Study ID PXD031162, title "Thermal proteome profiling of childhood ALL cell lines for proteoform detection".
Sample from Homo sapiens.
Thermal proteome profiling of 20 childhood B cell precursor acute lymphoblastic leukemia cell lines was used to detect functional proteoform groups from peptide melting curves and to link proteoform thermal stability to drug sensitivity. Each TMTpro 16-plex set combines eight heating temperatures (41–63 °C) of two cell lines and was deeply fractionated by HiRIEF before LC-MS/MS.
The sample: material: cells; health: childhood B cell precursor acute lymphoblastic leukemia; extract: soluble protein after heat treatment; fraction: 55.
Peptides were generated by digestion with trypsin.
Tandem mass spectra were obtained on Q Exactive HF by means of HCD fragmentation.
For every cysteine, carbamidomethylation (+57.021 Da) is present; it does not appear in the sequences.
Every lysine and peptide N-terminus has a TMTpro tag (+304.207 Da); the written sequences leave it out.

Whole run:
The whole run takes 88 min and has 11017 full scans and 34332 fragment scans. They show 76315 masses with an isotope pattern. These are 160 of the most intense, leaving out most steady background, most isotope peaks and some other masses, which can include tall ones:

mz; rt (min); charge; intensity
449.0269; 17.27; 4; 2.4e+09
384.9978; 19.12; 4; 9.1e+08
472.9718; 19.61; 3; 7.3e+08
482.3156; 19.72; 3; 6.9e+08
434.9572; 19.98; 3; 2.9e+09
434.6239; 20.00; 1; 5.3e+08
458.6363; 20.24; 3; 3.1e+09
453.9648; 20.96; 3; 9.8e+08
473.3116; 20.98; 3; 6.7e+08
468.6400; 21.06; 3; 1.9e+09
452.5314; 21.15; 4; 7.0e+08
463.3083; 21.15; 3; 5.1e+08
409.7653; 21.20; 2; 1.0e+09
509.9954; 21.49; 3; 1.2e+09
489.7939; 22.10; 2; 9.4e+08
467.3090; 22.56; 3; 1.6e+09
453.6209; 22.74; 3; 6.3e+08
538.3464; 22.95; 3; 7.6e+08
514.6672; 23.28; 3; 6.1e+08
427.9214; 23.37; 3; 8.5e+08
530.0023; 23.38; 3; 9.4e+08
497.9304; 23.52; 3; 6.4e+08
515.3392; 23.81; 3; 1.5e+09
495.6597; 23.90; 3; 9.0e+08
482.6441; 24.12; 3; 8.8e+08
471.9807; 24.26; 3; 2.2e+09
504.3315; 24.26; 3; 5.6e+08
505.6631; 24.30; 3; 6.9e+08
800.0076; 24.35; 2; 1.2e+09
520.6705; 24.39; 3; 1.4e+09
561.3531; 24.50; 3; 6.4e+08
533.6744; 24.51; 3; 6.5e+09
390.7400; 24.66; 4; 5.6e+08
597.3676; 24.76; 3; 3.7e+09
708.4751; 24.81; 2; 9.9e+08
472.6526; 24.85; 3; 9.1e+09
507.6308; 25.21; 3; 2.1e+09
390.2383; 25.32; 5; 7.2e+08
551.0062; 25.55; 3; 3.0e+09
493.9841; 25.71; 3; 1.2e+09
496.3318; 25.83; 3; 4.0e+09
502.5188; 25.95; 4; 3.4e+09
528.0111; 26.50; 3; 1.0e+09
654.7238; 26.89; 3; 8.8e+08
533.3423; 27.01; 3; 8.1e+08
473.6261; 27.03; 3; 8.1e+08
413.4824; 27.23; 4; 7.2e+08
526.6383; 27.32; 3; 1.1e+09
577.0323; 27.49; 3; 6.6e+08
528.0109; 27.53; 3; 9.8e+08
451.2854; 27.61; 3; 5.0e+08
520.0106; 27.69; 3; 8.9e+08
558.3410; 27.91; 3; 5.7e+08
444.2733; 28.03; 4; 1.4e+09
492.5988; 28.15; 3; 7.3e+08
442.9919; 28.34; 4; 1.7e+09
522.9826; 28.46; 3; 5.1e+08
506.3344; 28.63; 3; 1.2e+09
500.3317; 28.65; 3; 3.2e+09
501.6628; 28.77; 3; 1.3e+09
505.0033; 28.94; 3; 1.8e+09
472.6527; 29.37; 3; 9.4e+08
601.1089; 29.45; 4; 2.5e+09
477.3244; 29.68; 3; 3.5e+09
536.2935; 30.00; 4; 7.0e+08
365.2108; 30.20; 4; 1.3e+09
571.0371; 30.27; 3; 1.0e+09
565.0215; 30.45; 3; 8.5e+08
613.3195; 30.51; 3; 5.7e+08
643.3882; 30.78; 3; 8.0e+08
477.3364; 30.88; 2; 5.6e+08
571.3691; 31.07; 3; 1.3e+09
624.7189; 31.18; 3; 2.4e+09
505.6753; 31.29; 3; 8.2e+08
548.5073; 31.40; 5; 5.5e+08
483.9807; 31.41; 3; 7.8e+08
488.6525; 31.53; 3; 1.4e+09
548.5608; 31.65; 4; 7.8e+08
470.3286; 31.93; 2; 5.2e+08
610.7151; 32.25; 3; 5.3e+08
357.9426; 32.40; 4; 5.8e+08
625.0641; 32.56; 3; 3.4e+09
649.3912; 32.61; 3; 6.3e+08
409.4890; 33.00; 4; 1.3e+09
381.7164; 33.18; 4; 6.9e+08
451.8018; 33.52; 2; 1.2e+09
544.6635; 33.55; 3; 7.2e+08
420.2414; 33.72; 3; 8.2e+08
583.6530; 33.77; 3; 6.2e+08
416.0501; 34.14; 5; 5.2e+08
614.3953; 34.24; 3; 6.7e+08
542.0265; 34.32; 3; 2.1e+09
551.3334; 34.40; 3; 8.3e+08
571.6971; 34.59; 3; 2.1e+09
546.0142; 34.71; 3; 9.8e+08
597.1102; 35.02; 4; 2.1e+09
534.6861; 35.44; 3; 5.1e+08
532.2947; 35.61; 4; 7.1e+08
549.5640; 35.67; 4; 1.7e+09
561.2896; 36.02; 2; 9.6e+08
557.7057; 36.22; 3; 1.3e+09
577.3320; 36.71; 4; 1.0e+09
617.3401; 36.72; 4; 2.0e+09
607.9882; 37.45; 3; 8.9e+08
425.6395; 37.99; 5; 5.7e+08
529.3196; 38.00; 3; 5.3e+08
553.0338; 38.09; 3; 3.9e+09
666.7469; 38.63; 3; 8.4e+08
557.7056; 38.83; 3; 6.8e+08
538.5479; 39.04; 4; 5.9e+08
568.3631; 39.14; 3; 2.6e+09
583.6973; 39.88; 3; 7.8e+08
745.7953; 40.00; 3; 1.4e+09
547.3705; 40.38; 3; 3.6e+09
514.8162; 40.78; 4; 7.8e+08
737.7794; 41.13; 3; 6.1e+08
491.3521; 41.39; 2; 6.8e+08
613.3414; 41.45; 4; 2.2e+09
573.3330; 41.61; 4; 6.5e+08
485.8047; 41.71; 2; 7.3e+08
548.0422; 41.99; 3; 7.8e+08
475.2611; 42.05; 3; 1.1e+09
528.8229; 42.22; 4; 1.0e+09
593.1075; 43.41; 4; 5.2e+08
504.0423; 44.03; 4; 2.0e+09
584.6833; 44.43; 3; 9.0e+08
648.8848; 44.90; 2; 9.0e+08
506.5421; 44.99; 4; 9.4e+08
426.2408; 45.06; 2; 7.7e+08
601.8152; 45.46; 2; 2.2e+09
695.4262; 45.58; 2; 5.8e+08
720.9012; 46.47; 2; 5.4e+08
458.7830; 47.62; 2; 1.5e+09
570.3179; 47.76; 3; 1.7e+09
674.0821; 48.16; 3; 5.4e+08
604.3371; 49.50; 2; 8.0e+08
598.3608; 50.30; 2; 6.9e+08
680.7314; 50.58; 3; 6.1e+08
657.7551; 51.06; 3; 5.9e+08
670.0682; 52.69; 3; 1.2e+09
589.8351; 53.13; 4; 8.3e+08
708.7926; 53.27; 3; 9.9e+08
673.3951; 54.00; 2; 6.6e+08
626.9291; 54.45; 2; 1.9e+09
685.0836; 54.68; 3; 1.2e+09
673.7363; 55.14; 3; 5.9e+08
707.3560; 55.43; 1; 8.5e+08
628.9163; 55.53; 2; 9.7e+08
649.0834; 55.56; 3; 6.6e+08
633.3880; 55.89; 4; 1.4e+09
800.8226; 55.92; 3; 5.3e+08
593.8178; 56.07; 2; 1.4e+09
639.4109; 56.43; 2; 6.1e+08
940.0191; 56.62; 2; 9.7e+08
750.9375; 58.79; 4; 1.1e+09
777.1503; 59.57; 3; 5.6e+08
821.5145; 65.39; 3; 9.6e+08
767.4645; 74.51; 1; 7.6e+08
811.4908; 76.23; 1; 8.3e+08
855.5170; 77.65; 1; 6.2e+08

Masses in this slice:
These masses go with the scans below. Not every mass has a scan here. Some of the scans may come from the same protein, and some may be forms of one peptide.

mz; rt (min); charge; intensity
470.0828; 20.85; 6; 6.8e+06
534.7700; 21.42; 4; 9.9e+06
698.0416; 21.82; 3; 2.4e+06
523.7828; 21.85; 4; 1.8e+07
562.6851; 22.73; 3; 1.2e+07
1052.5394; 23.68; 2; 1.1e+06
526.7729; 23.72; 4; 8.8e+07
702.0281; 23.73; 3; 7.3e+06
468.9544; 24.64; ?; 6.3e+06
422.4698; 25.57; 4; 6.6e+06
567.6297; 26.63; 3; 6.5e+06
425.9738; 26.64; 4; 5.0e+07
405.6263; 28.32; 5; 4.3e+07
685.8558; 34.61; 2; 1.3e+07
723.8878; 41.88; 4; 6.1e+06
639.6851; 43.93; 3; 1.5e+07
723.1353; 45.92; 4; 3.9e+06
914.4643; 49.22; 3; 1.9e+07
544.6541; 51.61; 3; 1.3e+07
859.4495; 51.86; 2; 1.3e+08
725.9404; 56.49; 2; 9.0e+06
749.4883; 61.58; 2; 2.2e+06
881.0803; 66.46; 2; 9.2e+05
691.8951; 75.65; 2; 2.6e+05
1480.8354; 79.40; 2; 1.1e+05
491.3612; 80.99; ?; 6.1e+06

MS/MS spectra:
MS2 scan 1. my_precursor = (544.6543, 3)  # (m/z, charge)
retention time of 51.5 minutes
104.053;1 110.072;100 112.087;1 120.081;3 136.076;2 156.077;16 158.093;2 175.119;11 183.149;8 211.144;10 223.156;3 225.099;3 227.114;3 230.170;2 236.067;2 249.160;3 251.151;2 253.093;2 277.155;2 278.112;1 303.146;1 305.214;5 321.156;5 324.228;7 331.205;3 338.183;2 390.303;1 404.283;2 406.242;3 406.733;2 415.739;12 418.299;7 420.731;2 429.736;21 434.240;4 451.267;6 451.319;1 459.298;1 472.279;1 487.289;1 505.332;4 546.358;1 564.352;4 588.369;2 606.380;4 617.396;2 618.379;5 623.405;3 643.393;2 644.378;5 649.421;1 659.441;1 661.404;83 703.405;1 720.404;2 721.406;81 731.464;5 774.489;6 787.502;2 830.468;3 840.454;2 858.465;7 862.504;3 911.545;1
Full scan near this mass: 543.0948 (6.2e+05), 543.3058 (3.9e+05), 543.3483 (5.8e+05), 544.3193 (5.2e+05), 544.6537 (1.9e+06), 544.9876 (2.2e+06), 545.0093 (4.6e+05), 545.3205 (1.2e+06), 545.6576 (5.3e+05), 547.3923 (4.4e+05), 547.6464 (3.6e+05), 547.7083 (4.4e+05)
Identified fragments: 175.119 -> y1+, 338.183 -> y2+, 451.267 -> y3+, 564.352 -> y4+, 661.404 -> y5+, 331.205 -> y5++, 774.489 -> y6+, 911.545 -> y7+, 418.299 -> b1+, 505.332 -> b2+, 606.380 -> b3+, 721.406 -> b4+, 858.465 -> b5+, 429.736 -> b5++, 158.093 -> y1-NH3+, 321.156 -> y2-NH3+, 434.240 -> y3-NH3+, 644.378 -> y5-NH3+, 588.369 -> b3-H2O+, 840.454 -> b5-H2O+, 420.731 -> b5-H2O++, 390.303 -> a1+, 830.468 -> a5+, 183.149 -> internal IP-CO, 211.144 -> internal IP, 223.156 -> internal HI-CO, 225.099 -> internal DH-CO, 249.160 -> internal LY-CO, 251.151 -> internal HI, 253.093 -> internal DH, 277.155 -> internal LY, 324.228 -> internal IPI, 487.289 -> internal PILY, 110.072 -> imm(H), 112.087 -> imm(R-NH3), 136.076 -> imm(Y), 305.214 -> tag ion
Suggested sequence: LSTDHIPILYR (99%)

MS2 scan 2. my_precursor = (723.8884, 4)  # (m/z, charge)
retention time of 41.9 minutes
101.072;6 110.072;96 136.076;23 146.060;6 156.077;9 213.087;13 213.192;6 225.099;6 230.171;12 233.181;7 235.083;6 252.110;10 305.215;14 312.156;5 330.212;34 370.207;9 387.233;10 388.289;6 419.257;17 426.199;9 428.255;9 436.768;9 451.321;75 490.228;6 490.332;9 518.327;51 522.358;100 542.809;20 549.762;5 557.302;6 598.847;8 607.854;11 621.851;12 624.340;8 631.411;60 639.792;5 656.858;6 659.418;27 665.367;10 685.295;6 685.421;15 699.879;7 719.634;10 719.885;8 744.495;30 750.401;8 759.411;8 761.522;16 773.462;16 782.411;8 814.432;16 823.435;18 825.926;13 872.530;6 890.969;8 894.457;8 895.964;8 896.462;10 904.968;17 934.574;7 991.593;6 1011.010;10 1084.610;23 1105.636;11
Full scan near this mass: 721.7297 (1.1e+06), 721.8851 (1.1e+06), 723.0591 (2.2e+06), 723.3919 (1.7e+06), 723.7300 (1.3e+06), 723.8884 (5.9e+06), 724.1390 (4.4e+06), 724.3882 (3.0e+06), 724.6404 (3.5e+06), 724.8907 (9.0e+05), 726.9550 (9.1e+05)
Identified fragments: 451.321 -> y1+, 522.358 -> y2+, 659.418 -> y3+, 330.212 -> y3++, 773.462 -> y4+, 387.233 -> y4++, 872.530 -> y5+, 436.768 -> y5++, 1084.610 -> y7+, 542.809 -> y7++, 624.340 -> y8++, 782.411 -> y11++, 825.926 -> y12++, 894.457 -> y13++, 419.257 -> b1+, 518.327 -> b2+, 631.411 -> b3+, 744.495 -> b4+, 934.574 -> b5+, 991.593 -> b6+, 1105.636 -> b7+, 621.851 -> b8++, 665.367 -> b9++, 759.411 -> b11++, 823.435 -> b12++, 904.968 -> b13++, 1011.010 -> b15++, 428.255 -> y5-NH3++, 656.858 -> b9-NH3++, 699.879 -> b10-H2O++, 750.401 -> b11-H2O++, 814.432 -> b12-H2O++, 895.964 -> b13-H2O++, 896.462 -> b13-NH3++, 490.332 -> a2+, 719.634 -> parent-NH3++++, 213.087 -> internal PD, 225.099 -> internal HS, 252.110 -> internal NH, 312.156 -> internal PDV, 426.199 -> internal PDVN, 490.228 -> internal TQYP, 101.072 -> imm(Q), 110.072 -> imm(H), 136.076 -> imm(Y), 305.215 -> tag ion, 719.885 -> parent-NH3++++ isotope
Suggested sequence: NVIIW(+3.99)GNHSSTQYPDVNHAK (90%)

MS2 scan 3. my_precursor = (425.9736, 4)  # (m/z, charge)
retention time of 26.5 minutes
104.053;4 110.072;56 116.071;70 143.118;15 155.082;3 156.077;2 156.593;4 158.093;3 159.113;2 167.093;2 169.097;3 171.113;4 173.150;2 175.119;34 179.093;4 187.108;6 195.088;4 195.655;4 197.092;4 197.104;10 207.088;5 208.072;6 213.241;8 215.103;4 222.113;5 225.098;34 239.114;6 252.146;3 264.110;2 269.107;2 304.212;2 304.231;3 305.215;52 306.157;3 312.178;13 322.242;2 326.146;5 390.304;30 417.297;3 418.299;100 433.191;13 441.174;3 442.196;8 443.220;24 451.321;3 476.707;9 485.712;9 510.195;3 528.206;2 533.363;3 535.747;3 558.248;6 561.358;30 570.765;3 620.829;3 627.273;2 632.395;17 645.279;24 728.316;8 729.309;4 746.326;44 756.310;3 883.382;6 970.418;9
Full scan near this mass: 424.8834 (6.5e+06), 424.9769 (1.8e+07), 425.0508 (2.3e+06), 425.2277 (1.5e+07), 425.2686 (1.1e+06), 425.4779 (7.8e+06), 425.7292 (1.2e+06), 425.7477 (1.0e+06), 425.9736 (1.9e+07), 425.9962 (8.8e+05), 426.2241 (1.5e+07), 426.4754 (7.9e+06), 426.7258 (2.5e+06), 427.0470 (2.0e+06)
Identified fragments: 175.119 -> y1+, 312.178 -> y2+, 156.593 -> y2++, 443.220 -> y3+, 222.113 -> y3++, 558.248 -> y4+, 645.279 -> y5+, 746.326 -> y6+, 883.382 -> y7+, 442.196 -> y7++, 970.418 -> y8+, 485.712 -> y8++, 570.765 -> y10++, 418.299 -> b1+, 561.358 -> b2+, 632.395 -> b3+, 158.093 -> y1-NH3+, 627.273 -> y5-H2O+, 728.316 -> y6-H2O+, 433.191 -> y7-H2O++, 476.707 -> y8-H2O++, 620.829 -> b9-H2O++, 390.304 -> a1+, 533.363 -> a2+, 143.118 -> internal AV-CO, 159.113 -> internal VS-CO, 169.097 -> internal VS-H2O, 171.113 -> internal AV, 187.108 -> internal VS, 197.092 -> internal E(+14.02)A-H2O, 197.104 -> internal SH-CO, 207.088 -> internal SH-H2O, 215.103 -> internal E(+14.02)A, 225.098 -> internal SH, 239.114 -> internal HT, 269.107 -> internal MH, 326.146 -> internal SHT, 441.174 -> internal HTSD, 104.053 -> imm(M), 110.072 -> imm(H), 305.215 -> tag ion
Suggested sequence: LE(+14.02)AVSHTSDMHR (90%)

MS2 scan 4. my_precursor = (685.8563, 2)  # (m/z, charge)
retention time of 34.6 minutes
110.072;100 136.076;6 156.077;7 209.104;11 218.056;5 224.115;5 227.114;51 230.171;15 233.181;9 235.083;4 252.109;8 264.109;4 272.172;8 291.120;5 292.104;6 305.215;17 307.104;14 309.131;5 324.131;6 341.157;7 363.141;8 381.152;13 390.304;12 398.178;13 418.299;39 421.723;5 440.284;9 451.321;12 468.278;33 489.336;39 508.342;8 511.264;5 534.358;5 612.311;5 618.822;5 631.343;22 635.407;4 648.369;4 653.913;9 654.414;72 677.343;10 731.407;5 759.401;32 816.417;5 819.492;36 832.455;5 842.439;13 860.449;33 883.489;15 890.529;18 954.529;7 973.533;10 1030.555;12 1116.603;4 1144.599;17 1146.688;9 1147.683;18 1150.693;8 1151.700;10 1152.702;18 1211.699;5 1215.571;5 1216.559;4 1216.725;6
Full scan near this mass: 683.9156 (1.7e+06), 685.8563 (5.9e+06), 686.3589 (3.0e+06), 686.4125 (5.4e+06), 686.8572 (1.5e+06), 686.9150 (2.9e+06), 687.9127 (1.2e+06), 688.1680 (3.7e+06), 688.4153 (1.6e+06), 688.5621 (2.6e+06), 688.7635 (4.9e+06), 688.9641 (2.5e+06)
Identified fragments: 227.114 -> y2+, 341.157 -> y3+, 398.178 -> y4+, 511.264 -> y5+, 612.311 -> y6+, 468.278 -> b1+, 631.343 -> b2+, 759.401 -> b3+, 860.449 -> b4+, 973.533 -> b5+, 1030.555 -> b6+, 1144.599 -> b7+, 209.104 -> y2-H2O+, 324.131 -> y3-NH3+, 381.152 -> y4-NH3+, 842.439 -> b4-H2O+, 440.284 -> a1+, 731.407 -> a3+, 832.455 -> a4+, 1116.603 -> a7+, 677.343 -> parent-NH3++, 224.115 -> internal NH-CO, 252.109 -> internal NH, 309.131 -> internal GNH, 110.072 -> imm(H), 136.076 -> imm(Y), 305.215 -> tag ion
Suggested sequence: YYQTIGNHA (99%)

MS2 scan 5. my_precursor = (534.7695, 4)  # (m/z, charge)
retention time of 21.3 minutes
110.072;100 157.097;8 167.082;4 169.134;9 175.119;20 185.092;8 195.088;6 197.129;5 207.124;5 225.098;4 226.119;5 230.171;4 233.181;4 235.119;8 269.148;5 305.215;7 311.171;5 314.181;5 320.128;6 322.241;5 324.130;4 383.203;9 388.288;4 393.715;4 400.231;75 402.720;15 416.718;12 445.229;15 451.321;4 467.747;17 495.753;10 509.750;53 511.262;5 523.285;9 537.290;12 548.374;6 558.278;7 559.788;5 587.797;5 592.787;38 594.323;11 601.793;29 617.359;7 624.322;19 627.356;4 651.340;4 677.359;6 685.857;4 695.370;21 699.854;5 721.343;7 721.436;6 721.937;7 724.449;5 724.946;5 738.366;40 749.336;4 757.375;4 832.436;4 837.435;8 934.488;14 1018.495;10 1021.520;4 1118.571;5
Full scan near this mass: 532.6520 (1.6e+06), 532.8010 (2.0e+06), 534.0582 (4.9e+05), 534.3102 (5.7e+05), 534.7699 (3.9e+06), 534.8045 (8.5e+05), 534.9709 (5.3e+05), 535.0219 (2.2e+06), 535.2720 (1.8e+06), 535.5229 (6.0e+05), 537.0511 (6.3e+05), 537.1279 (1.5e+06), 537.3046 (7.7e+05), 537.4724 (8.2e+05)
Identified fragments: 175.119 -> y1+, 400.231 -> y3+, 537.290 -> y4+, 269.148 -> y4++, 624.322 -> y5+, 738.366 -> y6+, 837.435 -> y7+, 934.488 -> y8+, 467.747 -> y8++, 1021.520 -> y9+, 511.262 -> y9++, 1118.571 -> y10+, 559.788 -> y10++, 523.285 -> b1+, 594.323 -> b2+, 695.370 -> b3+, 832.436 -> b4+, 416.718 -> b4++, 445.229 -> b5++, 1018.495 -> b6+, 509.750 -> b6++, 558.278 -> b7++, 601.793 -> b8++, 699.854 -> b10++, 383.203 -> y3-NH3+, 677.359 -> b3-H2O+, 592.787 -> b8-H2O++, 157.097 -> internal PS-CO, 167.082 -> internal PS-H2O, 169.134 -> internal PV-CO, 185.092 -> internal PS, 195.088 -> internal HG, 197.129 -> internal PV, 207.124 -> internal HP-CO, 225.098 -> internal SH, 226.119 -> internal PQ, 235.119 -> internal HP, 311.171 -> internal PVN, 324.130 -> internal HGE, 110.072 -> imm(H), 305.215 -> tag ion
Suggested sequence: W(+31.99)ATHGEPSPVNSHPQR (90%)

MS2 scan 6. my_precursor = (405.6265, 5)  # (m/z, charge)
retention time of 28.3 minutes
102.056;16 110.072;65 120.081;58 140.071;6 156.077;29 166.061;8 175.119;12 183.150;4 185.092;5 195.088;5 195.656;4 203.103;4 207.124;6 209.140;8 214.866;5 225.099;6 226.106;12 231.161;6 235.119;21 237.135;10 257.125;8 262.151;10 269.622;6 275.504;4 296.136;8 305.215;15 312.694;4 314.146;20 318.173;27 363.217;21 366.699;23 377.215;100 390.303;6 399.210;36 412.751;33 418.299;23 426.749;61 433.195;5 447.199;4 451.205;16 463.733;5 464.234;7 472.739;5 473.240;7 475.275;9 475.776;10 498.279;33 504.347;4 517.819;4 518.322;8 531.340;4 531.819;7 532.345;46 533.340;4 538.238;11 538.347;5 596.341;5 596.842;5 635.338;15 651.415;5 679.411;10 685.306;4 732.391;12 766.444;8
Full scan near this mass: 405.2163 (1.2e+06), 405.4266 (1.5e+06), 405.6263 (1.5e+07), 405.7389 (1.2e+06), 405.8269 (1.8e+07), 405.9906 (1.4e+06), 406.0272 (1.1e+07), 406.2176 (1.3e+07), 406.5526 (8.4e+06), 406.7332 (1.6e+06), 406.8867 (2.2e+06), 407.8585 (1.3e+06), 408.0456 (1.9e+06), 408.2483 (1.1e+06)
Identified fragments: 175.119 -> y1+, 262.151 -> y2+, 399.210 -> y3+, 498.279 -> y4+, 635.338 -> y5+, 318.173 -> y5++, 732.391 -> y6+, 366.699 -> y6++, 231.161 -> b1++, 312.694 -> b2++, 377.215 -> b3++, 426.749 -> b4++, 475.275 -> b5++, 531.819 -> b6++, 596.341 -> b7++, 472.739 -> y8-H2O++, 207.124 -> internal PH-CO, 209.140 -> internal HV-CO, 225.099 -> internal HS, 235.119 -> internal PH, 237.135 -> internal HV, 102.056 -> imm(E), 110.072 -> imm(H), 305.215 -> tag ion, 475.776 -> b5++ isotope, 596.842 -> b7++ isotope
Suggested sequence: RYEVPLETPHVHSR (99%)

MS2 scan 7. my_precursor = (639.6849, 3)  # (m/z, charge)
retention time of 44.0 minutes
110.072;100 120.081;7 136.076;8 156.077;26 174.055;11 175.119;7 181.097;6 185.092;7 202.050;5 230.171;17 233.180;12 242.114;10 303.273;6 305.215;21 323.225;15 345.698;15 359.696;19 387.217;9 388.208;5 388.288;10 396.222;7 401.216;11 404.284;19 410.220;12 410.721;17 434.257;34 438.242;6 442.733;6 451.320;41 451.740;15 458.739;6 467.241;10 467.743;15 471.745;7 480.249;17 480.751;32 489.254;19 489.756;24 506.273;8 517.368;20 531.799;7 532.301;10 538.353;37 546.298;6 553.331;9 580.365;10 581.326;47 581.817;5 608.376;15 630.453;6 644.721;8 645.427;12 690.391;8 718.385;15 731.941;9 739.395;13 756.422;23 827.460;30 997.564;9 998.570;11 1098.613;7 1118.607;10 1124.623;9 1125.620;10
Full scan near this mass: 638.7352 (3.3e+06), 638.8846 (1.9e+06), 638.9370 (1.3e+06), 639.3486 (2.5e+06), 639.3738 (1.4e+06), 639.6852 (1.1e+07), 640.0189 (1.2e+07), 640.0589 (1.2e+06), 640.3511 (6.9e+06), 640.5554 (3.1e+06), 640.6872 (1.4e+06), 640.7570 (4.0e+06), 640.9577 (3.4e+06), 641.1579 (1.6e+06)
Identified fragments: 451.320 -> y1+, 538.353 -> y2+, 756.422 -> y3+, 827.460 -> y4+, 997.564 -> y6+, 1098.613 -> y7+, 434.257 -> b1+, 581.326 -> b2+, 718.385 -> b3+, 359.696 -> b3++, 410.220 -> b4++, 489.254 -> b6++, 739.395 -> y3-NH3+, 401.216 -> b4-H2O++, 451.740 -> b5-H2O++, 480.249 -> b6-H2O++, 553.331 -> a2+, 690.391 -> a3+, 110.072 -> imm(H), 120.081 -> imm(F), 305.215 -> tag ion, 998.570 -> y6+ isotope
Suggested sequence: EFHTTGLAW(+31.99)SK (90%)

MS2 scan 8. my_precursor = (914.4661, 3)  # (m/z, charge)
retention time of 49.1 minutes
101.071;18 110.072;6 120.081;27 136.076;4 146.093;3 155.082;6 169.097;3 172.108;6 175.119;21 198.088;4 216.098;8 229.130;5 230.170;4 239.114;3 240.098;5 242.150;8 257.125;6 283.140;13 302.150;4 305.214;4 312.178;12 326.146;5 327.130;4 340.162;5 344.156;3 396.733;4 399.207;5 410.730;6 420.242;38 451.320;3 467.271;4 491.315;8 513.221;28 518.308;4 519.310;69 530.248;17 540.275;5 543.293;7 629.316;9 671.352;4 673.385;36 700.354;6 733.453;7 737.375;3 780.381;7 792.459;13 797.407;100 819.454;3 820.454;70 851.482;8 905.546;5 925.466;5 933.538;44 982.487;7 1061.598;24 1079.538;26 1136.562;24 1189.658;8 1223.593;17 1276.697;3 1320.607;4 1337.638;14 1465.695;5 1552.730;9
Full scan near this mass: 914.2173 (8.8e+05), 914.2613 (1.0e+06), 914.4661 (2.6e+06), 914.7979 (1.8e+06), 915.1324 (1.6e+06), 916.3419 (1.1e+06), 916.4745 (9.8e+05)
Identified fragments: 175.119 -> y1+, 312.178 -> y2+, 530.248 -> y3+, 629.316 -> y4+, 700.354 -> y5+, 797.407 -> y6+, 399.207 -> y6++, 925.466 -> y7+, 982.487 -> y8+, 1079.538 -> y9+, 540.275 -> y9++, 1136.562 -> y10+, 1223.593 -> y11+, 1337.638 -> y12+, 1465.695 -> y13+, 1552.730 -> y14+, 420.242 -> b1+, 519.310 -> b2+, 673.385 -> b4+, 820.454 -> b5+, 933.538 -> b6+, 1061.598 -> b7+, 1189.658 -> b8+, 1276.697 -> b9+, 513.221 -> y3-NH3+, 780.381 -> y6-NH3+, 1320.607 -> y12-NH3+, 491.315 -> a2+, 792.459 -> a5+, 905.546 -> a6+, 155.082 -> internal PG, 169.097 -> internal PA, 198.088 -> internal QS-H2O, 216.098 -> internal QS, 229.130 -> internal QQ-CO, 242.150 -> internal LQ, 257.125 -> internal QQ, 283.140 -> internal PGQ, 302.150 -> internal PGF, 326.146 -> internal QQS-H2O, 340.162 -> internal GPGQ, 344.156 -> internal QQS, 543.293 -> internal PGFLQ, 671.352 -> internal PGFLQQ, 101.071 -> imm(Q), 110.072 -> imm(H), 120.081 -> imm(F), 305.214 -> tag ion
Suggested sequence: DVPGFLQQSQNSGPGQPAVW(+31.99)HR (90%)

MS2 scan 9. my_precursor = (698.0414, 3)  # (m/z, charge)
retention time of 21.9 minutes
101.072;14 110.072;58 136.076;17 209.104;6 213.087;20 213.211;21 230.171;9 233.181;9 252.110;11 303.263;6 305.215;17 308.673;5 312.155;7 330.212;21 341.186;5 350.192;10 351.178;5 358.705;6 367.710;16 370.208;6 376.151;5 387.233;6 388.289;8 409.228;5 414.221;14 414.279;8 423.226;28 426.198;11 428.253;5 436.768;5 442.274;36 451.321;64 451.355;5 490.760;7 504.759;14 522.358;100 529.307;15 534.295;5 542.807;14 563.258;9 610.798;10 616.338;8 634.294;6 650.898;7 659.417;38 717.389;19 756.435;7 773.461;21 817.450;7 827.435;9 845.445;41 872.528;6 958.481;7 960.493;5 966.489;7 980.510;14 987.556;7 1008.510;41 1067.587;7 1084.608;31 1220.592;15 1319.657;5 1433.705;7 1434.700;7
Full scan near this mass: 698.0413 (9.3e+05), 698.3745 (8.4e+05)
Relative to scan 2, the neutral mass is about 800.42 Da lighter. Shared peaks include that scan's y3+, y3++, y4+, y4++, y5+, y5++, y7+ and y7++. Moved by the same mass, divided by the ion's charge: that scan's b12++ to 423.226 (b5++ here), b13++ to 504.759 (b6++ here), b15++ to 610.798 (b8++ here).
Identified fragments: 451.321 -> y1+, 522.358 -> y2+, 659.417 -> y3+, 330.212 -> y3++, 773.461 -> y4+, 387.233 -> y4++, 872.528 -> y5+, 436.768 -> y5++, 987.556 -> y6+, 1084.608 -> y7+, 542.807 -> y7++, 442.274 -> b1+, 529.307 -> b2+, 616.338 -> b3+, 308.673 -> b3++, 717.389 -> b4+, 845.445 -> b5+, 423.226 -> b5++, 1008.510 -> b6+, 504.759 -> b6++, 1220.592 -> b8+, 610.798 -> b8++, 1319.657 -> b9+, 1433.705 -> b10+, 756.435 -> y4-NH3+, 428.253 -> y5-NH3++, 1067.587 -> y7-NH3+, 534.295 -> y7-NH3++, 350.192 -> b4-H2O++, 827.435 -> b5-H2O+, 414.221 -> b5-H2O++, 414.279 -> a1+, 817.450 -> a5+, 980.510 -> a6+, 209.104 -> internal HA, 213.087 -> internal PD, 252.110 -> internal NH, 312.155 -> internal PDV, 351.178 -> internal VNH, 376.151 -> internal YPD, 426.198 -> internal PDVN, 563.258 -> internal PDVNH, 634.294 -> internal PDVNHA, 101.072 -> imm(Q), 110.072 -> imm(H), 136.076 -> imm(Y), 305.215 -> tag ion, 1434.700 -> b10+ isotope
Suggested sequence: HSSTQYPDVNHAK (99%)

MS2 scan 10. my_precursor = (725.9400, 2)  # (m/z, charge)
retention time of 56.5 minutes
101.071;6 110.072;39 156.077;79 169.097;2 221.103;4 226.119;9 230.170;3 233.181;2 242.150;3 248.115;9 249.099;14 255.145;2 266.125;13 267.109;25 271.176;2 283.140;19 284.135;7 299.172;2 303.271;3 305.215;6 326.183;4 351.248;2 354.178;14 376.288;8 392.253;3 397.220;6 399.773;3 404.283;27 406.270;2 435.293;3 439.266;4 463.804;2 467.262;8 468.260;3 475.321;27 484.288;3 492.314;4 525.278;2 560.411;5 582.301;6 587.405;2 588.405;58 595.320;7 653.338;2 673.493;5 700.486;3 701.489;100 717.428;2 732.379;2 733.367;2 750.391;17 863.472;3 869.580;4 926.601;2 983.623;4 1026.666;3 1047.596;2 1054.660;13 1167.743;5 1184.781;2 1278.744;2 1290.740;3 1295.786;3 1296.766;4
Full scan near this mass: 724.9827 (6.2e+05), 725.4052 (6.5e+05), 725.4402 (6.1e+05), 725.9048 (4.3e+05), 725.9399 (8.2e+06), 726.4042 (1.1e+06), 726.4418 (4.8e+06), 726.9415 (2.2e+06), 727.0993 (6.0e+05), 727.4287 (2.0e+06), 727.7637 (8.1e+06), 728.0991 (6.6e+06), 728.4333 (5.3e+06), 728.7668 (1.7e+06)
Identified fragments: 156.077 -> y1+, 284.135 -> y2+, 397.220 -> y3+, 468.260 -> y4+, 525.278 -> y5+, 582.301 -> y6+, 653.338 -> y7+, 750.391 -> y8+, 863.472 -> y9+, 1047.596 -> y11+, 404.283 -> b1+, 475.321 -> b2+, 588.405 -> b3+, 701.489 -> b4+, 869.580 -> b6+, 926.601 -> b7+, 983.623 -> b8+, 1054.660 -> b9+, 1167.743 -> b10+, 266.125 -> y2-H2O+, 267.109 -> y2-NH3+, 283.140 -> y6-NH3++, 733.367 -> y8-NH3+, 376.288 -> a1+, 560.411 -> a3+, 673.493 -> a4+, 1026.666 -> a9+, 717.428 -> parent-NH3++, 169.097 -> internal PA, 226.119 -> internal PAG, 242.150 -> internal LQ, 299.172 -> internal GGAL, 354.178 -> internal PAGGA, 467.262 -> internal PAGGAL, 101.071 -> imm(Q), 110.072 -> imm(H), 305.215 -> tag ion
Suggested sequence: VALLPAGGALQH (99%)

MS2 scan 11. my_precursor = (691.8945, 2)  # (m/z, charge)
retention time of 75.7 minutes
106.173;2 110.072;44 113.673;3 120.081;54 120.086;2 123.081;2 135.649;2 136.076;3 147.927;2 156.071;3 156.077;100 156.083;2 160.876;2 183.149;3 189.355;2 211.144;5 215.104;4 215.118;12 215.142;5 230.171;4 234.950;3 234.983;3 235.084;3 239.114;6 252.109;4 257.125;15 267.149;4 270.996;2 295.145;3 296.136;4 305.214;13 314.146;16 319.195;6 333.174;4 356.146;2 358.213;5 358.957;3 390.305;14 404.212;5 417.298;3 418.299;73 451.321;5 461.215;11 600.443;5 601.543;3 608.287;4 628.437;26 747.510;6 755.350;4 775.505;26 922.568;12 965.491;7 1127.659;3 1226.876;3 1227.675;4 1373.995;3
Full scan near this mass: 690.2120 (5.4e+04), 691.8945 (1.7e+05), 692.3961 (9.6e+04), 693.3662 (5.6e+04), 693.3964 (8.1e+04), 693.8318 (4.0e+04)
Identified fragments: 156.077 -> y1+, 257.125 -> y2+, 314.146 -> y3+, 461.215 -> y4+, 608.287 -> y5+, 755.350 -> y6+, 965.491 -> y8+, 418.299 -> b1+, 628.437 -> b3+, 775.505 -> b4+, 922.568 -> b5+, 239.114 -> y2-H2O+, 296.136 -> y3-H2O+, 390.305 -> a1+, 600.443 -> a3+, 747.510 -> a4+, 183.149 -> internal PI-CO, 211.144 -> internal PI, 267.149 -> internal FF-CO, 295.145 -> internal FF, 358.213 -> internal PIF, 110.072 -> imm(H), 120.081 -> imm(F), 305.214 -> tag ion
Suggested sequence: LPIFFFGTH (99%)

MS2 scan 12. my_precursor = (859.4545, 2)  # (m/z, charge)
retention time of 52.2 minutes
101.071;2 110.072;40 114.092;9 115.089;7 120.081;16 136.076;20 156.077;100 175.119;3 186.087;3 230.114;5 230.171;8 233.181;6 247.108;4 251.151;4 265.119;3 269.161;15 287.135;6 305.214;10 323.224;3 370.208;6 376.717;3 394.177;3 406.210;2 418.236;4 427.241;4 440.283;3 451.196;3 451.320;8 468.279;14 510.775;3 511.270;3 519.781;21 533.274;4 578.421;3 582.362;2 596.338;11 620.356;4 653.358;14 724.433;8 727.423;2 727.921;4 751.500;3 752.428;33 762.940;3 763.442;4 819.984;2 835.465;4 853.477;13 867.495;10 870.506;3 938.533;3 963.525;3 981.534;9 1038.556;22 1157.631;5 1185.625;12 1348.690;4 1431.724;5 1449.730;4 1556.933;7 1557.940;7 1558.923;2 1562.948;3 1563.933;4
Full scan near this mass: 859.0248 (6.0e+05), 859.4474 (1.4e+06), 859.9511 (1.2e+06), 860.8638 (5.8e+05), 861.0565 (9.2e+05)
Identified fragments: 156.077 -> y1+, 269.161 -> y2+, 370.208 -> y3+, 533.274 -> y4+, 468.279 -> b1+, 596.338 -> b2+, 653.358 -> b3+, 752.428 -> b4+, 853.477 -> b5+, 981.534 -> b6+, 1038.556 -> b7+, 1185.625 -> b8+, 1348.690 -> b9+, 1449.730 -> b10+, 251.151 -> y2-H2O+, 835.465 -> b5-H2O+, 963.525 -> b6-H2O+, 1431.724 -> b10-H2O+, 440.283 -> a1+, 724.433 -> a4+, 1157.631 -> a8+, 186.087 -> internal QG, 230.114 -> internal TQ, 247.108 -> internal YT-H2O, 265.119 -> internal YT, 287.135 -> internal TQG, 101.071 -> imm(Q), 110.072 -> imm(H), 120.081 -> imm(F), 136.076 -> imm(Y), 305.214 -> tag ion
Suggested sequence: YQGVTQGFYTIH (90%)

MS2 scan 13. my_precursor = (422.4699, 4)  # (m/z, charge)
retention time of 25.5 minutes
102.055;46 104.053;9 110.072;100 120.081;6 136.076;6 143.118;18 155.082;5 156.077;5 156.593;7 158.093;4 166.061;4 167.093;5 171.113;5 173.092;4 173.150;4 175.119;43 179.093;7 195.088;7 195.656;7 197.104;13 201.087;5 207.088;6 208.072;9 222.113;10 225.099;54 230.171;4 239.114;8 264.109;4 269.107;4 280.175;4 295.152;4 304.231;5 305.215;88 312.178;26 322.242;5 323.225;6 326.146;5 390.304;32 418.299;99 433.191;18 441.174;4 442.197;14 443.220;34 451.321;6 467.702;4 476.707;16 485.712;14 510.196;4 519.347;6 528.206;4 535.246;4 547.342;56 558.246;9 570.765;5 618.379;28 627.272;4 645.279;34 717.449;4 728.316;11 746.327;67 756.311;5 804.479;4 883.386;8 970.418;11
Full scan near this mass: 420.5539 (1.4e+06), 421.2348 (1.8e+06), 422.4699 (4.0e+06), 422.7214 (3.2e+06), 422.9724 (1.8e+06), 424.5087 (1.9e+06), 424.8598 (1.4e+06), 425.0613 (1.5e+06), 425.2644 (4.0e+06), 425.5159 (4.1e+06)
Against scan 3, this peptide measures about 14.01 Da lighter. Recurring here: scan 3's y4+, y5+, y6+, y7+, y7++, y8+, y8++ and y10++. Shifted by that mass: scan 3's b2+ to 547.342, b3+ to 618.379.
Identified fragments: 175.119 -> y1+, 312.178 -> y2+, 156.593 -> y2++, 443.220 -> y3+, 222.113 -> y3++, 558.246 -> y4+, 645.279 -> y5+, 746.327 -> y6+, 883.386 -> y7+, 442.197 -> y7++, 970.418 -> y8+, 485.712 -> y8++, 535.246 -> y9++, 570.765 -> y10++, 418.299 -> b1+, 547.342 -> b2+, 618.379 -> b3+, 717.449 -> b4+, 804.479 -> b5+, 158.093 -> y1-NH3+, 295.152 -> y2-NH3+, 627.272 -> y5-H2O+, 728.316 -> y6-H2O+, 433.191 -> y7-H2O++, 476.707 -> y8-H2O++, 390.304 -> a1+, 519.347 -> a2+, 143.118 -> internal AV-CO, 171.113 -> internal AV, 173.092 -> internal EA-CO, 197.104 -> internal SH-CO, 201.087 -> internal EA, 207.088 -> internal SH-H2O, 225.099 -> internal SH, 239.114 -> internal HT, 269.107 -> internal MH, 326.146 -> internal SHT, 441.174 -> internal HTSD, 102.055 -> imm(E), 104.053 -> imm(M), 110.072 -> imm(H), 305.215 -> tag ion
Suggested sequence: LEAVSHTSDMHR (99%)

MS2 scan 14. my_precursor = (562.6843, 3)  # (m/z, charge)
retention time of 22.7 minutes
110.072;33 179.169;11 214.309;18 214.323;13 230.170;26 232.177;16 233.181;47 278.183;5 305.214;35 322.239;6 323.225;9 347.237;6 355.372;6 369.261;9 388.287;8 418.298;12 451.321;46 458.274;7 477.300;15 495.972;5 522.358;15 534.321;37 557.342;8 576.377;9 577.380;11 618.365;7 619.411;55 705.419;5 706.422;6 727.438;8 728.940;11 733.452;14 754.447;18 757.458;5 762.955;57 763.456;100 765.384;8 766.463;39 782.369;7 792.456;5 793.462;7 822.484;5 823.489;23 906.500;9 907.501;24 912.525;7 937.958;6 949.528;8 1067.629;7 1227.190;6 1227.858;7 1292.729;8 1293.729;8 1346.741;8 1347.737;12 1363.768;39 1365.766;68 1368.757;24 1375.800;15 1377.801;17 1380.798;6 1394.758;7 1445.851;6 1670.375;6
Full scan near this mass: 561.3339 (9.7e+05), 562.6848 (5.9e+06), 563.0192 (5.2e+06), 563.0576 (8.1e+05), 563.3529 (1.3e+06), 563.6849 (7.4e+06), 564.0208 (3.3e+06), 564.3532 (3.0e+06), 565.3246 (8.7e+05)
Identified fragments: 451.321 -> y1+, 522.358 -> y2+, 619.411 -> y3+, 733.452 -> y4+, 949.528 -> y6+, 369.261 -> b1++, 477.300 -> b3++, 1067.629 -> b4+, 534.321 -> b4++, 618.365 -> b6++, 305.214 -> tag ion
Suggested sequence: KSENPAK (98%)

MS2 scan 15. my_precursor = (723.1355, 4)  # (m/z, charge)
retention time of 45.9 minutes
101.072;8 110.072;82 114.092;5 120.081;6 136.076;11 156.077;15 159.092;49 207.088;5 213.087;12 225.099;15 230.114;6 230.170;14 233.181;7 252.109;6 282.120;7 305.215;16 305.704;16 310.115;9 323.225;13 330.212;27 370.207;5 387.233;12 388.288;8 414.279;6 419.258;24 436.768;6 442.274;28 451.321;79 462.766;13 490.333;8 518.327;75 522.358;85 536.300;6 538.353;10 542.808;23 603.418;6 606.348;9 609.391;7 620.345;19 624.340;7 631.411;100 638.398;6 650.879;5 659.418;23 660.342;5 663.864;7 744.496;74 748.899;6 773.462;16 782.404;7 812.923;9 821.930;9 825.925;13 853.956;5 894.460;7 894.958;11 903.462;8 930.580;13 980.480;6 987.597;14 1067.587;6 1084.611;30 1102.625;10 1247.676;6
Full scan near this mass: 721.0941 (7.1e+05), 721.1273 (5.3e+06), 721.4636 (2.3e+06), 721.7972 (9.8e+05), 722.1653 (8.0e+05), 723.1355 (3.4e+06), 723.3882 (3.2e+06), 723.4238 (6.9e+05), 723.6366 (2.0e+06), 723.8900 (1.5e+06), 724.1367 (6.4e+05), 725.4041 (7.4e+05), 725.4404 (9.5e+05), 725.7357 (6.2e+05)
Relative to scan 2, this peptide measures about 3.01 Da lighter. Recurring here: scan 2's y4++, y5++, y7+, y7++, y8++, y11++, y12++ and y13++. Moved by the same mass, divided by the ion's charge: that scan's b7+ to 1102.625, b8++ to 620.345, b9++ to 663.864, b12++ to 821.930, b13++ to 903.462.
Identified fragments: 451.321 -> y1+, 522.358 -> y2+, 659.418 -> y3+, 330.212 -> y3++, 773.462 -> y4+, 387.233 -> y4++, 436.768 -> y5++, 1084.611 -> y7+, 542.808 -> y7++, 1247.676 -> y8+, 624.340 -> y8++, 782.404 -> y11++, 825.925 -> y12++, 894.460 -> y13++, 980.480 -> y15++, 419.258 -> b1+, 518.327 -> b2+, 631.411 -> b3+, 744.496 -> b4+, 930.580 -> b5+, 987.597 -> b6+, 1102.625 -> b7+, 620.345 -> b8++, 663.864 -> b9++, 821.930 -> b12++, 903.462 -> b13++, 1067.587 -> y7-NH3+, 748.899 -> b11-H2O++, 812.923 -> b12-H2O++, 894.958 -> b13-NH3++, 490.333 -> a2+, 603.418 -> a3+, 207.088 -> internal HS-H2O, 213.087 -> internal PD, 225.099 -> internal HS, 230.114 -> internal TQ, 252.109 -> internal NH, 310.115 -> internal GN(+0.98)H, 101.072 -> imm(Q), 110.072 -> imm(H), 136.076 -> imm(Y), 159.092 -> imm(W), 305.215 -> tag ion
Suggested sequence: NVIIWGN(+0.98)HSSTQYPDVNHAK (99%)

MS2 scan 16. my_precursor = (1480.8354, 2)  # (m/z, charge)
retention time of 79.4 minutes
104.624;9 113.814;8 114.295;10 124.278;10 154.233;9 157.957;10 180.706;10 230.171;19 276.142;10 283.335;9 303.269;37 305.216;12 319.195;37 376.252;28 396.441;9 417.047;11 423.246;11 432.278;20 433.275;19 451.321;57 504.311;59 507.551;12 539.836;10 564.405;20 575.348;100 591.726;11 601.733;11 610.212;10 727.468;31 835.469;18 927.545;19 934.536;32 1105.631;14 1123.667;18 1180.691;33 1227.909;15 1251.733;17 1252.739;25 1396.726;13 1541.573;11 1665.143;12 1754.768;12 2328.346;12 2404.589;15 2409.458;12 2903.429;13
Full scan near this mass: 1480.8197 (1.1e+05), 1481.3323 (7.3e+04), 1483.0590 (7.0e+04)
Identified fragments: 451.321 -> y1+, 564.405 -> y2+, 727.468 -> y3+, 927.545 -> y5+, 1123.667 -> y7+, 1180.691 -> y8+, 1251.733 -> y9+, 376.252 -> b1+, 433.275 -> b2+, 504.311 -> b3+, 575.348 -> b4+, 835.469 -> b6+, 934.536 -> b7+, 305.216 -> tag ion, 1252.739 -> y9+ isotope
Suggested sequence: AGAAPYVQAFDSLLAGPVAEYLK selected as M+1 (95%)

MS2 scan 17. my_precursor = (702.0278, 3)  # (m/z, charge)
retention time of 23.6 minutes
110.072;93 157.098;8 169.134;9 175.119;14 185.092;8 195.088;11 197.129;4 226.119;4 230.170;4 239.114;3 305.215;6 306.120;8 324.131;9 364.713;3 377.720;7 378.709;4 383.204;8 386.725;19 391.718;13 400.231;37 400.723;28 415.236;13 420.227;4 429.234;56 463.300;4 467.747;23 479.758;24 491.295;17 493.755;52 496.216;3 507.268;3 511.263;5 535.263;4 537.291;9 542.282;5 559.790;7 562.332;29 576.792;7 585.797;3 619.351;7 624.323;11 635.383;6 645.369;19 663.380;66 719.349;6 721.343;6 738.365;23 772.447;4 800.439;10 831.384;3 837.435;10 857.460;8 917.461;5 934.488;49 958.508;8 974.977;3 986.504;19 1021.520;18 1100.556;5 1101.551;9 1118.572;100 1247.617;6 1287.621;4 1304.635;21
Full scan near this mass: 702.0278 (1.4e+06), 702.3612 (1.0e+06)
Compared with scan 5, this peptide measures about 31.99 Da lighter. Shared peaks include scan 5's y6+, y7+, y8+, y8++, y9+, y9++, y10+ and y10++. Shifted by that mass, divided by the ion's charge: scan 5's b1+ to 491.295, b2+ to 562.332, b3+ to 663.380, b4+ to 800.439, b4++ to 400.723.
Identified fragments: 175.119 -> y1+, 400.231 -> y3+, 537.291 -> y4+, 624.323 -> y5+, 738.365 -> y6+, 837.435 -> y7+, 934.488 -> y8+, 467.747 -> y8++, 1021.520 -> y9+, 511.263 -> y9++, 1118.572 -> y10+, 559.790 -> y10++, 1247.617 -> y11+, 1304.635 -> y12+, 491.295 -> b1+, 562.332 -> b2+, 663.380 -> b3+, 800.439 -> b4+, 400.723 -> b4++, 857.460 -> b5+, 429.234 -> b5++, 986.504 -> b6+, 493.755 -> b6++, 542.282 -> b7++, 585.797 -> b8++, 383.204 -> y3-NH3+, 917.461 -> y8-NH3+, 1100.556 -> y10-H2O+, 1101.551 -> y10-NH3+, 1287.621 -> y12-NH3+, 645.369 -> b3-H2O+, 391.718 -> b4-H2O++, 420.227 -> b5-H2O++, 576.792 -> b8-H2O++, 463.300 -> a1+, 635.383 -> a3+, 772.447 -> a4+, 958.508 -> a6+, 157.098 -> internal PS-CO, 169.134 -> internal PV-CO, 185.092 -> internal PS, 195.088 -> internal HG, 197.129 -> internal PV, 226.119 -> internal PQ, 239.114 -> internal TH, 306.120 -> internal HGE-H2O, 324.131 -> internal HGE, 535.263 -> internal PVNSH, 110.072 -> imm(H), 305.215 -> tag ion
Suggested sequence: WATHGEPSPVNSHPQR (99%)

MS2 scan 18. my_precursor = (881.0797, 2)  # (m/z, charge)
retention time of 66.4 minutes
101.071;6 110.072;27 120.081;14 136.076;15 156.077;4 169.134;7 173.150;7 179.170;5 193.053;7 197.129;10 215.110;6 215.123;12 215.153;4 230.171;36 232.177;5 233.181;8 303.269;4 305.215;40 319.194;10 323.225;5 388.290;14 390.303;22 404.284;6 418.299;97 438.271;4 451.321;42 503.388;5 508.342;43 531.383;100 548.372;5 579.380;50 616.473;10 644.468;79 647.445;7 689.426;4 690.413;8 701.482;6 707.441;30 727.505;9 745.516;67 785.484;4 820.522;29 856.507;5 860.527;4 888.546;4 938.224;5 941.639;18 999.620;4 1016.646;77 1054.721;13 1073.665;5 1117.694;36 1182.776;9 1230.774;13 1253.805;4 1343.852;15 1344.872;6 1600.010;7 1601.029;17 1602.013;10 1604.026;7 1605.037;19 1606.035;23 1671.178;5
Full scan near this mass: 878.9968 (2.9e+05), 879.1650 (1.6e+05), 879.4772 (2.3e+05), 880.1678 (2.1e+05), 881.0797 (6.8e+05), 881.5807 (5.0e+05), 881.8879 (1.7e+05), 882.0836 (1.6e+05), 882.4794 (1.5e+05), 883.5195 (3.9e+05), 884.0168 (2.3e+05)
Identified fragments: 451.321 -> y1+, 508.342 -> y2+, 579.380 -> y3+, 707.441 -> y4+, 820.522 -> y5+, 1016.646 -> y7+, 1117.694 -> y8+, 1230.774 -> y9+, 1343.852 -> y10+, 418.299 -> b1+, 531.383 -> b2+, 644.468 -> b3+, 745.516 -> b4+, 941.639 -> b6+, 1054.721 -> b7+, 1182.776 -> b8+, 689.426 -> y4-H2O+, 690.413 -> y4-NH3+, 999.620 -> y7-NH3+, 727.505 -> b4-H2O+, 390.303 -> a1+, 503.388 -> a2+, 616.473 -> a3+, 169.134 -> internal PV-CO, 197.129 -> internal PV, 438.271 -> internal PVLQ, 101.071 -> imm(Q), 305.215 -> tag ion
Suggested sequence: LLITPVLQAGK (99%)

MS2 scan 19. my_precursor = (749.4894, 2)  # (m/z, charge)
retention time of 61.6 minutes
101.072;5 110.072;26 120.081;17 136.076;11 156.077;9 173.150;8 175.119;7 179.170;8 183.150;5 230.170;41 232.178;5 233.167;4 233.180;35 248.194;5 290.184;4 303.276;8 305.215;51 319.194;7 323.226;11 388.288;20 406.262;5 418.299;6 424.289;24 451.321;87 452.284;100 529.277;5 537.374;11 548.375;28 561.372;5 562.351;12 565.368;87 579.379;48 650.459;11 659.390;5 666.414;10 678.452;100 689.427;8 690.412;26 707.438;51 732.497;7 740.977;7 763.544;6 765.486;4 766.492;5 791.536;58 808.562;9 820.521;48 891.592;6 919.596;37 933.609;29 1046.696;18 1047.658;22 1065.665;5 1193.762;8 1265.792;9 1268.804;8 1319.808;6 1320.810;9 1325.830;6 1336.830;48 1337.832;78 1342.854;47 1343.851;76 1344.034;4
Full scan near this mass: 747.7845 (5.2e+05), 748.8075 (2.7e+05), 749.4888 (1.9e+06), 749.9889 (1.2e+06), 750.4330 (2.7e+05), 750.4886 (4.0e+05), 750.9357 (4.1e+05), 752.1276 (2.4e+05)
Identified fragments: 451.321 -> y1+, 579.379 -> y2+, 707.438 -> y3+, 820.521 -> y4+, 933.609 -> y5+, 1046.696 -> y6+, 452.284 -> b1+, 565.368 -> b2+, 678.452 -> b3+, 791.536 -> b4+, 919.596 -> b5+, 1047.658 -> b6+, 561.372 -> y2-H2O+, 562.351 -> y2-NH3+, 689.427 -> y3-H2O+, 690.412 -> y3-NH3+, 424.289 -> a1+, 537.374 -> a2+, 650.459 -> a3+, 763.544 -> a4+, 740.977 -> parent-NH3++, 101.072 -> imm(Q), 120.081 -> imm(F), 305.215 -> tag ion
Suggested sequence: FLLLQQK (99%)

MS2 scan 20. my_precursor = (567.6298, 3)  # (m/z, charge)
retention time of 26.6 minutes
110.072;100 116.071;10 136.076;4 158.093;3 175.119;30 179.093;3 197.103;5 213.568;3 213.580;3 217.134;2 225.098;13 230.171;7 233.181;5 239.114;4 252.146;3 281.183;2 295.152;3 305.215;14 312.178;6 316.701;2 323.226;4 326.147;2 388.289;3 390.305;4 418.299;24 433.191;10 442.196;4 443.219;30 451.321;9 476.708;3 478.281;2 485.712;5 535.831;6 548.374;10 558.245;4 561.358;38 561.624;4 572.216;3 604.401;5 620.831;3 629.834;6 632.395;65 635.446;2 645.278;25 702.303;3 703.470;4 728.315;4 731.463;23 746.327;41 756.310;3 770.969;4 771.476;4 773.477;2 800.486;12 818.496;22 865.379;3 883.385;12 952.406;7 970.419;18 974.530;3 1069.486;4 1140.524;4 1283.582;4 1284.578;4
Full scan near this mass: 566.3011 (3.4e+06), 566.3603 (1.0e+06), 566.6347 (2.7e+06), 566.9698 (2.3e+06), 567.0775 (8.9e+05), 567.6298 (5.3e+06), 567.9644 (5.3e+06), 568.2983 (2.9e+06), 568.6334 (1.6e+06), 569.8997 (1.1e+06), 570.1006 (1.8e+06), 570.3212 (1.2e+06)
The same neutral mass as scan 3, in a different charge state and at about the same time. Shared peaks include scan 3's y3+, y4+, y5+, y6+, y7+, y7++, y8+ and y8++.
Identified fragments: 175.119 -> y1+, 312.178 -> y2+, 443.219 -> y3+, 558.245 -> y4+, 645.278 -> y5+, 746.327 -> y6+, 883.385 -> y7+, 442.196 -> y7++, 970.419 -> y8+, 485.712 -> y8++, 1069.486 -> y9+, 1140.524 -> y10+, 1283.582 -> y11+, 418.299 -> b1+, 561.358 -> b2+, 632.395 -> b3+, 731.463 -> b4+, 818.496 -> b5+, 478.281 -> b6++, 629.834 -> b9++, 158.093 -> y1-NH3+, 295.152 -> y2-NH3+, 728.315 -> y6-H2O+, 865.379 -> y7-H2O+, 433.191 -> y7-H2O++, 952.406 -> y8-H2O+, 476.708 -> y8-H2O++, 800.486 -> b5-H2O+, 620.831 -> b9-H2O++, 390.305 -> a1+, 604.401 -> a3+, 703.470 -> a4+, 561.624 -> parent-H2O+++, 197.103 -> internal SH-CO, 225.098 -> internal SH, 239.114 -> internal HT, 326.147 -> internal SHT, 110.072 -> imm(H), 305.215 -> tag ion, 1284.578 -> y11+ isotope
Suggested sequence: LE(+14.02)AVSHTSDMHR (90%)

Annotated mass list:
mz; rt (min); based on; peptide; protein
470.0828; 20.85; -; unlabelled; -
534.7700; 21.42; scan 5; W(+31.99)ATHGEPSPVNSHPQR; GFPT1
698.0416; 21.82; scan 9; HSSTQYPDVNHAK; MDH1
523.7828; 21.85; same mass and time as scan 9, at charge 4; HSSTQYPDVNHAK; MDH1
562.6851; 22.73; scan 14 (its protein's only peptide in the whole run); KSENPAK; BUD23 (rests on one peptide)
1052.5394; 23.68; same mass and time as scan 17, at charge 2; WATHGEPSPVNSHPQR; GFPT1
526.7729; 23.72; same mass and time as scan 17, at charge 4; WATHGEPSPVNSHPQR; GFPT1
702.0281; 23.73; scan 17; WATHGEPSPVNSHPQR; GFPT1
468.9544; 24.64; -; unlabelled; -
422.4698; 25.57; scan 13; LEAVSHTSDMHR; CAP1
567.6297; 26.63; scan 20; LE(+14.02)AVSHTSDMHR; CAP1
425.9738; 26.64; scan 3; LE(+14.02)AVSHTSDMHR; CAP1
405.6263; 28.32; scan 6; RYEVPLETPHVHSR; GAA
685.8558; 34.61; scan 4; YYQTIGNHA; PSMD13
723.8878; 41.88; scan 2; NVIIW(+3.99)GNHSSTQYPDVNHAK; MDH1
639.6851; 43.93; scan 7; EFHTTGLAW(+31.99)SK; CAP1
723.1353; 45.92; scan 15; NVIIWGN(+0.98)HSSTQYPDVNHAK; MDH1
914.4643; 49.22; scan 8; DVPGFLQQSQNSGPGQPAVW(+31.99)HR; PSMD13
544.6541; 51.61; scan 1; LSTDHIPILYR; GFPT1
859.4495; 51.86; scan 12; YQGVTQGFYTIH; WDR26
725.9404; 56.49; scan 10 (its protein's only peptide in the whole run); VALLPAGGALQH; IRS2 (rests on one peptide)
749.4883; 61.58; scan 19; FLLLQQK; WDR26
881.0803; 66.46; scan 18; LLITPVLQAGK; GAA
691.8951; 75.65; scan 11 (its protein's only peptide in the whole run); LPIFFFGTH; PSIP1 (rests on one peptide)
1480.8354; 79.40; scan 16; AGAAPYVQAFDSLLAGPVAEYLK selected as M+1; CAP1
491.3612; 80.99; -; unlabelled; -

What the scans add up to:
- Scans 1, 5 and 17: 2 peptides of Glutamine--fructose-6-phosphate aminotransferase [isomerizing] 1 (GFPT1, Q06210). These scans cover residues 96-111 and 217-227 of its 699 residues.
- Scans 2, 9 and 15: 2 peptides of Malate dehydrogenase, cytoplasmic (MDH1, P40925). These scans cover residues 180-199 of its 334 residues.
- Scans 3, 7, 13, 16 and 20: 3 peptides of Adenylyl cyclase-associated protein 1 (CAP1, Q01518). These scans cover residues 18-29, 38-60 and 199-209 of its 475 residues.
- Scans 4 and 8: 2 peptides of 26S proteasome non-ATPase regulatory subunit 13 (PSMD13, Q9UNM6). These scans cover residues 3-24 and 162-170 of its 376 residues.
- Scans 6 and 18: 2 peptides of Lysosomal alpha-glucosidase (GAA, P10253). These scans cover residues 190-203 and 750-760 of its 952 residues.
- Scans 12 and 19: 2 peptides of WD repeat-containing protein 26 (WDR26, Q9H7D7). These scans cover residues 213-219 and 564-575 of its 661 residues.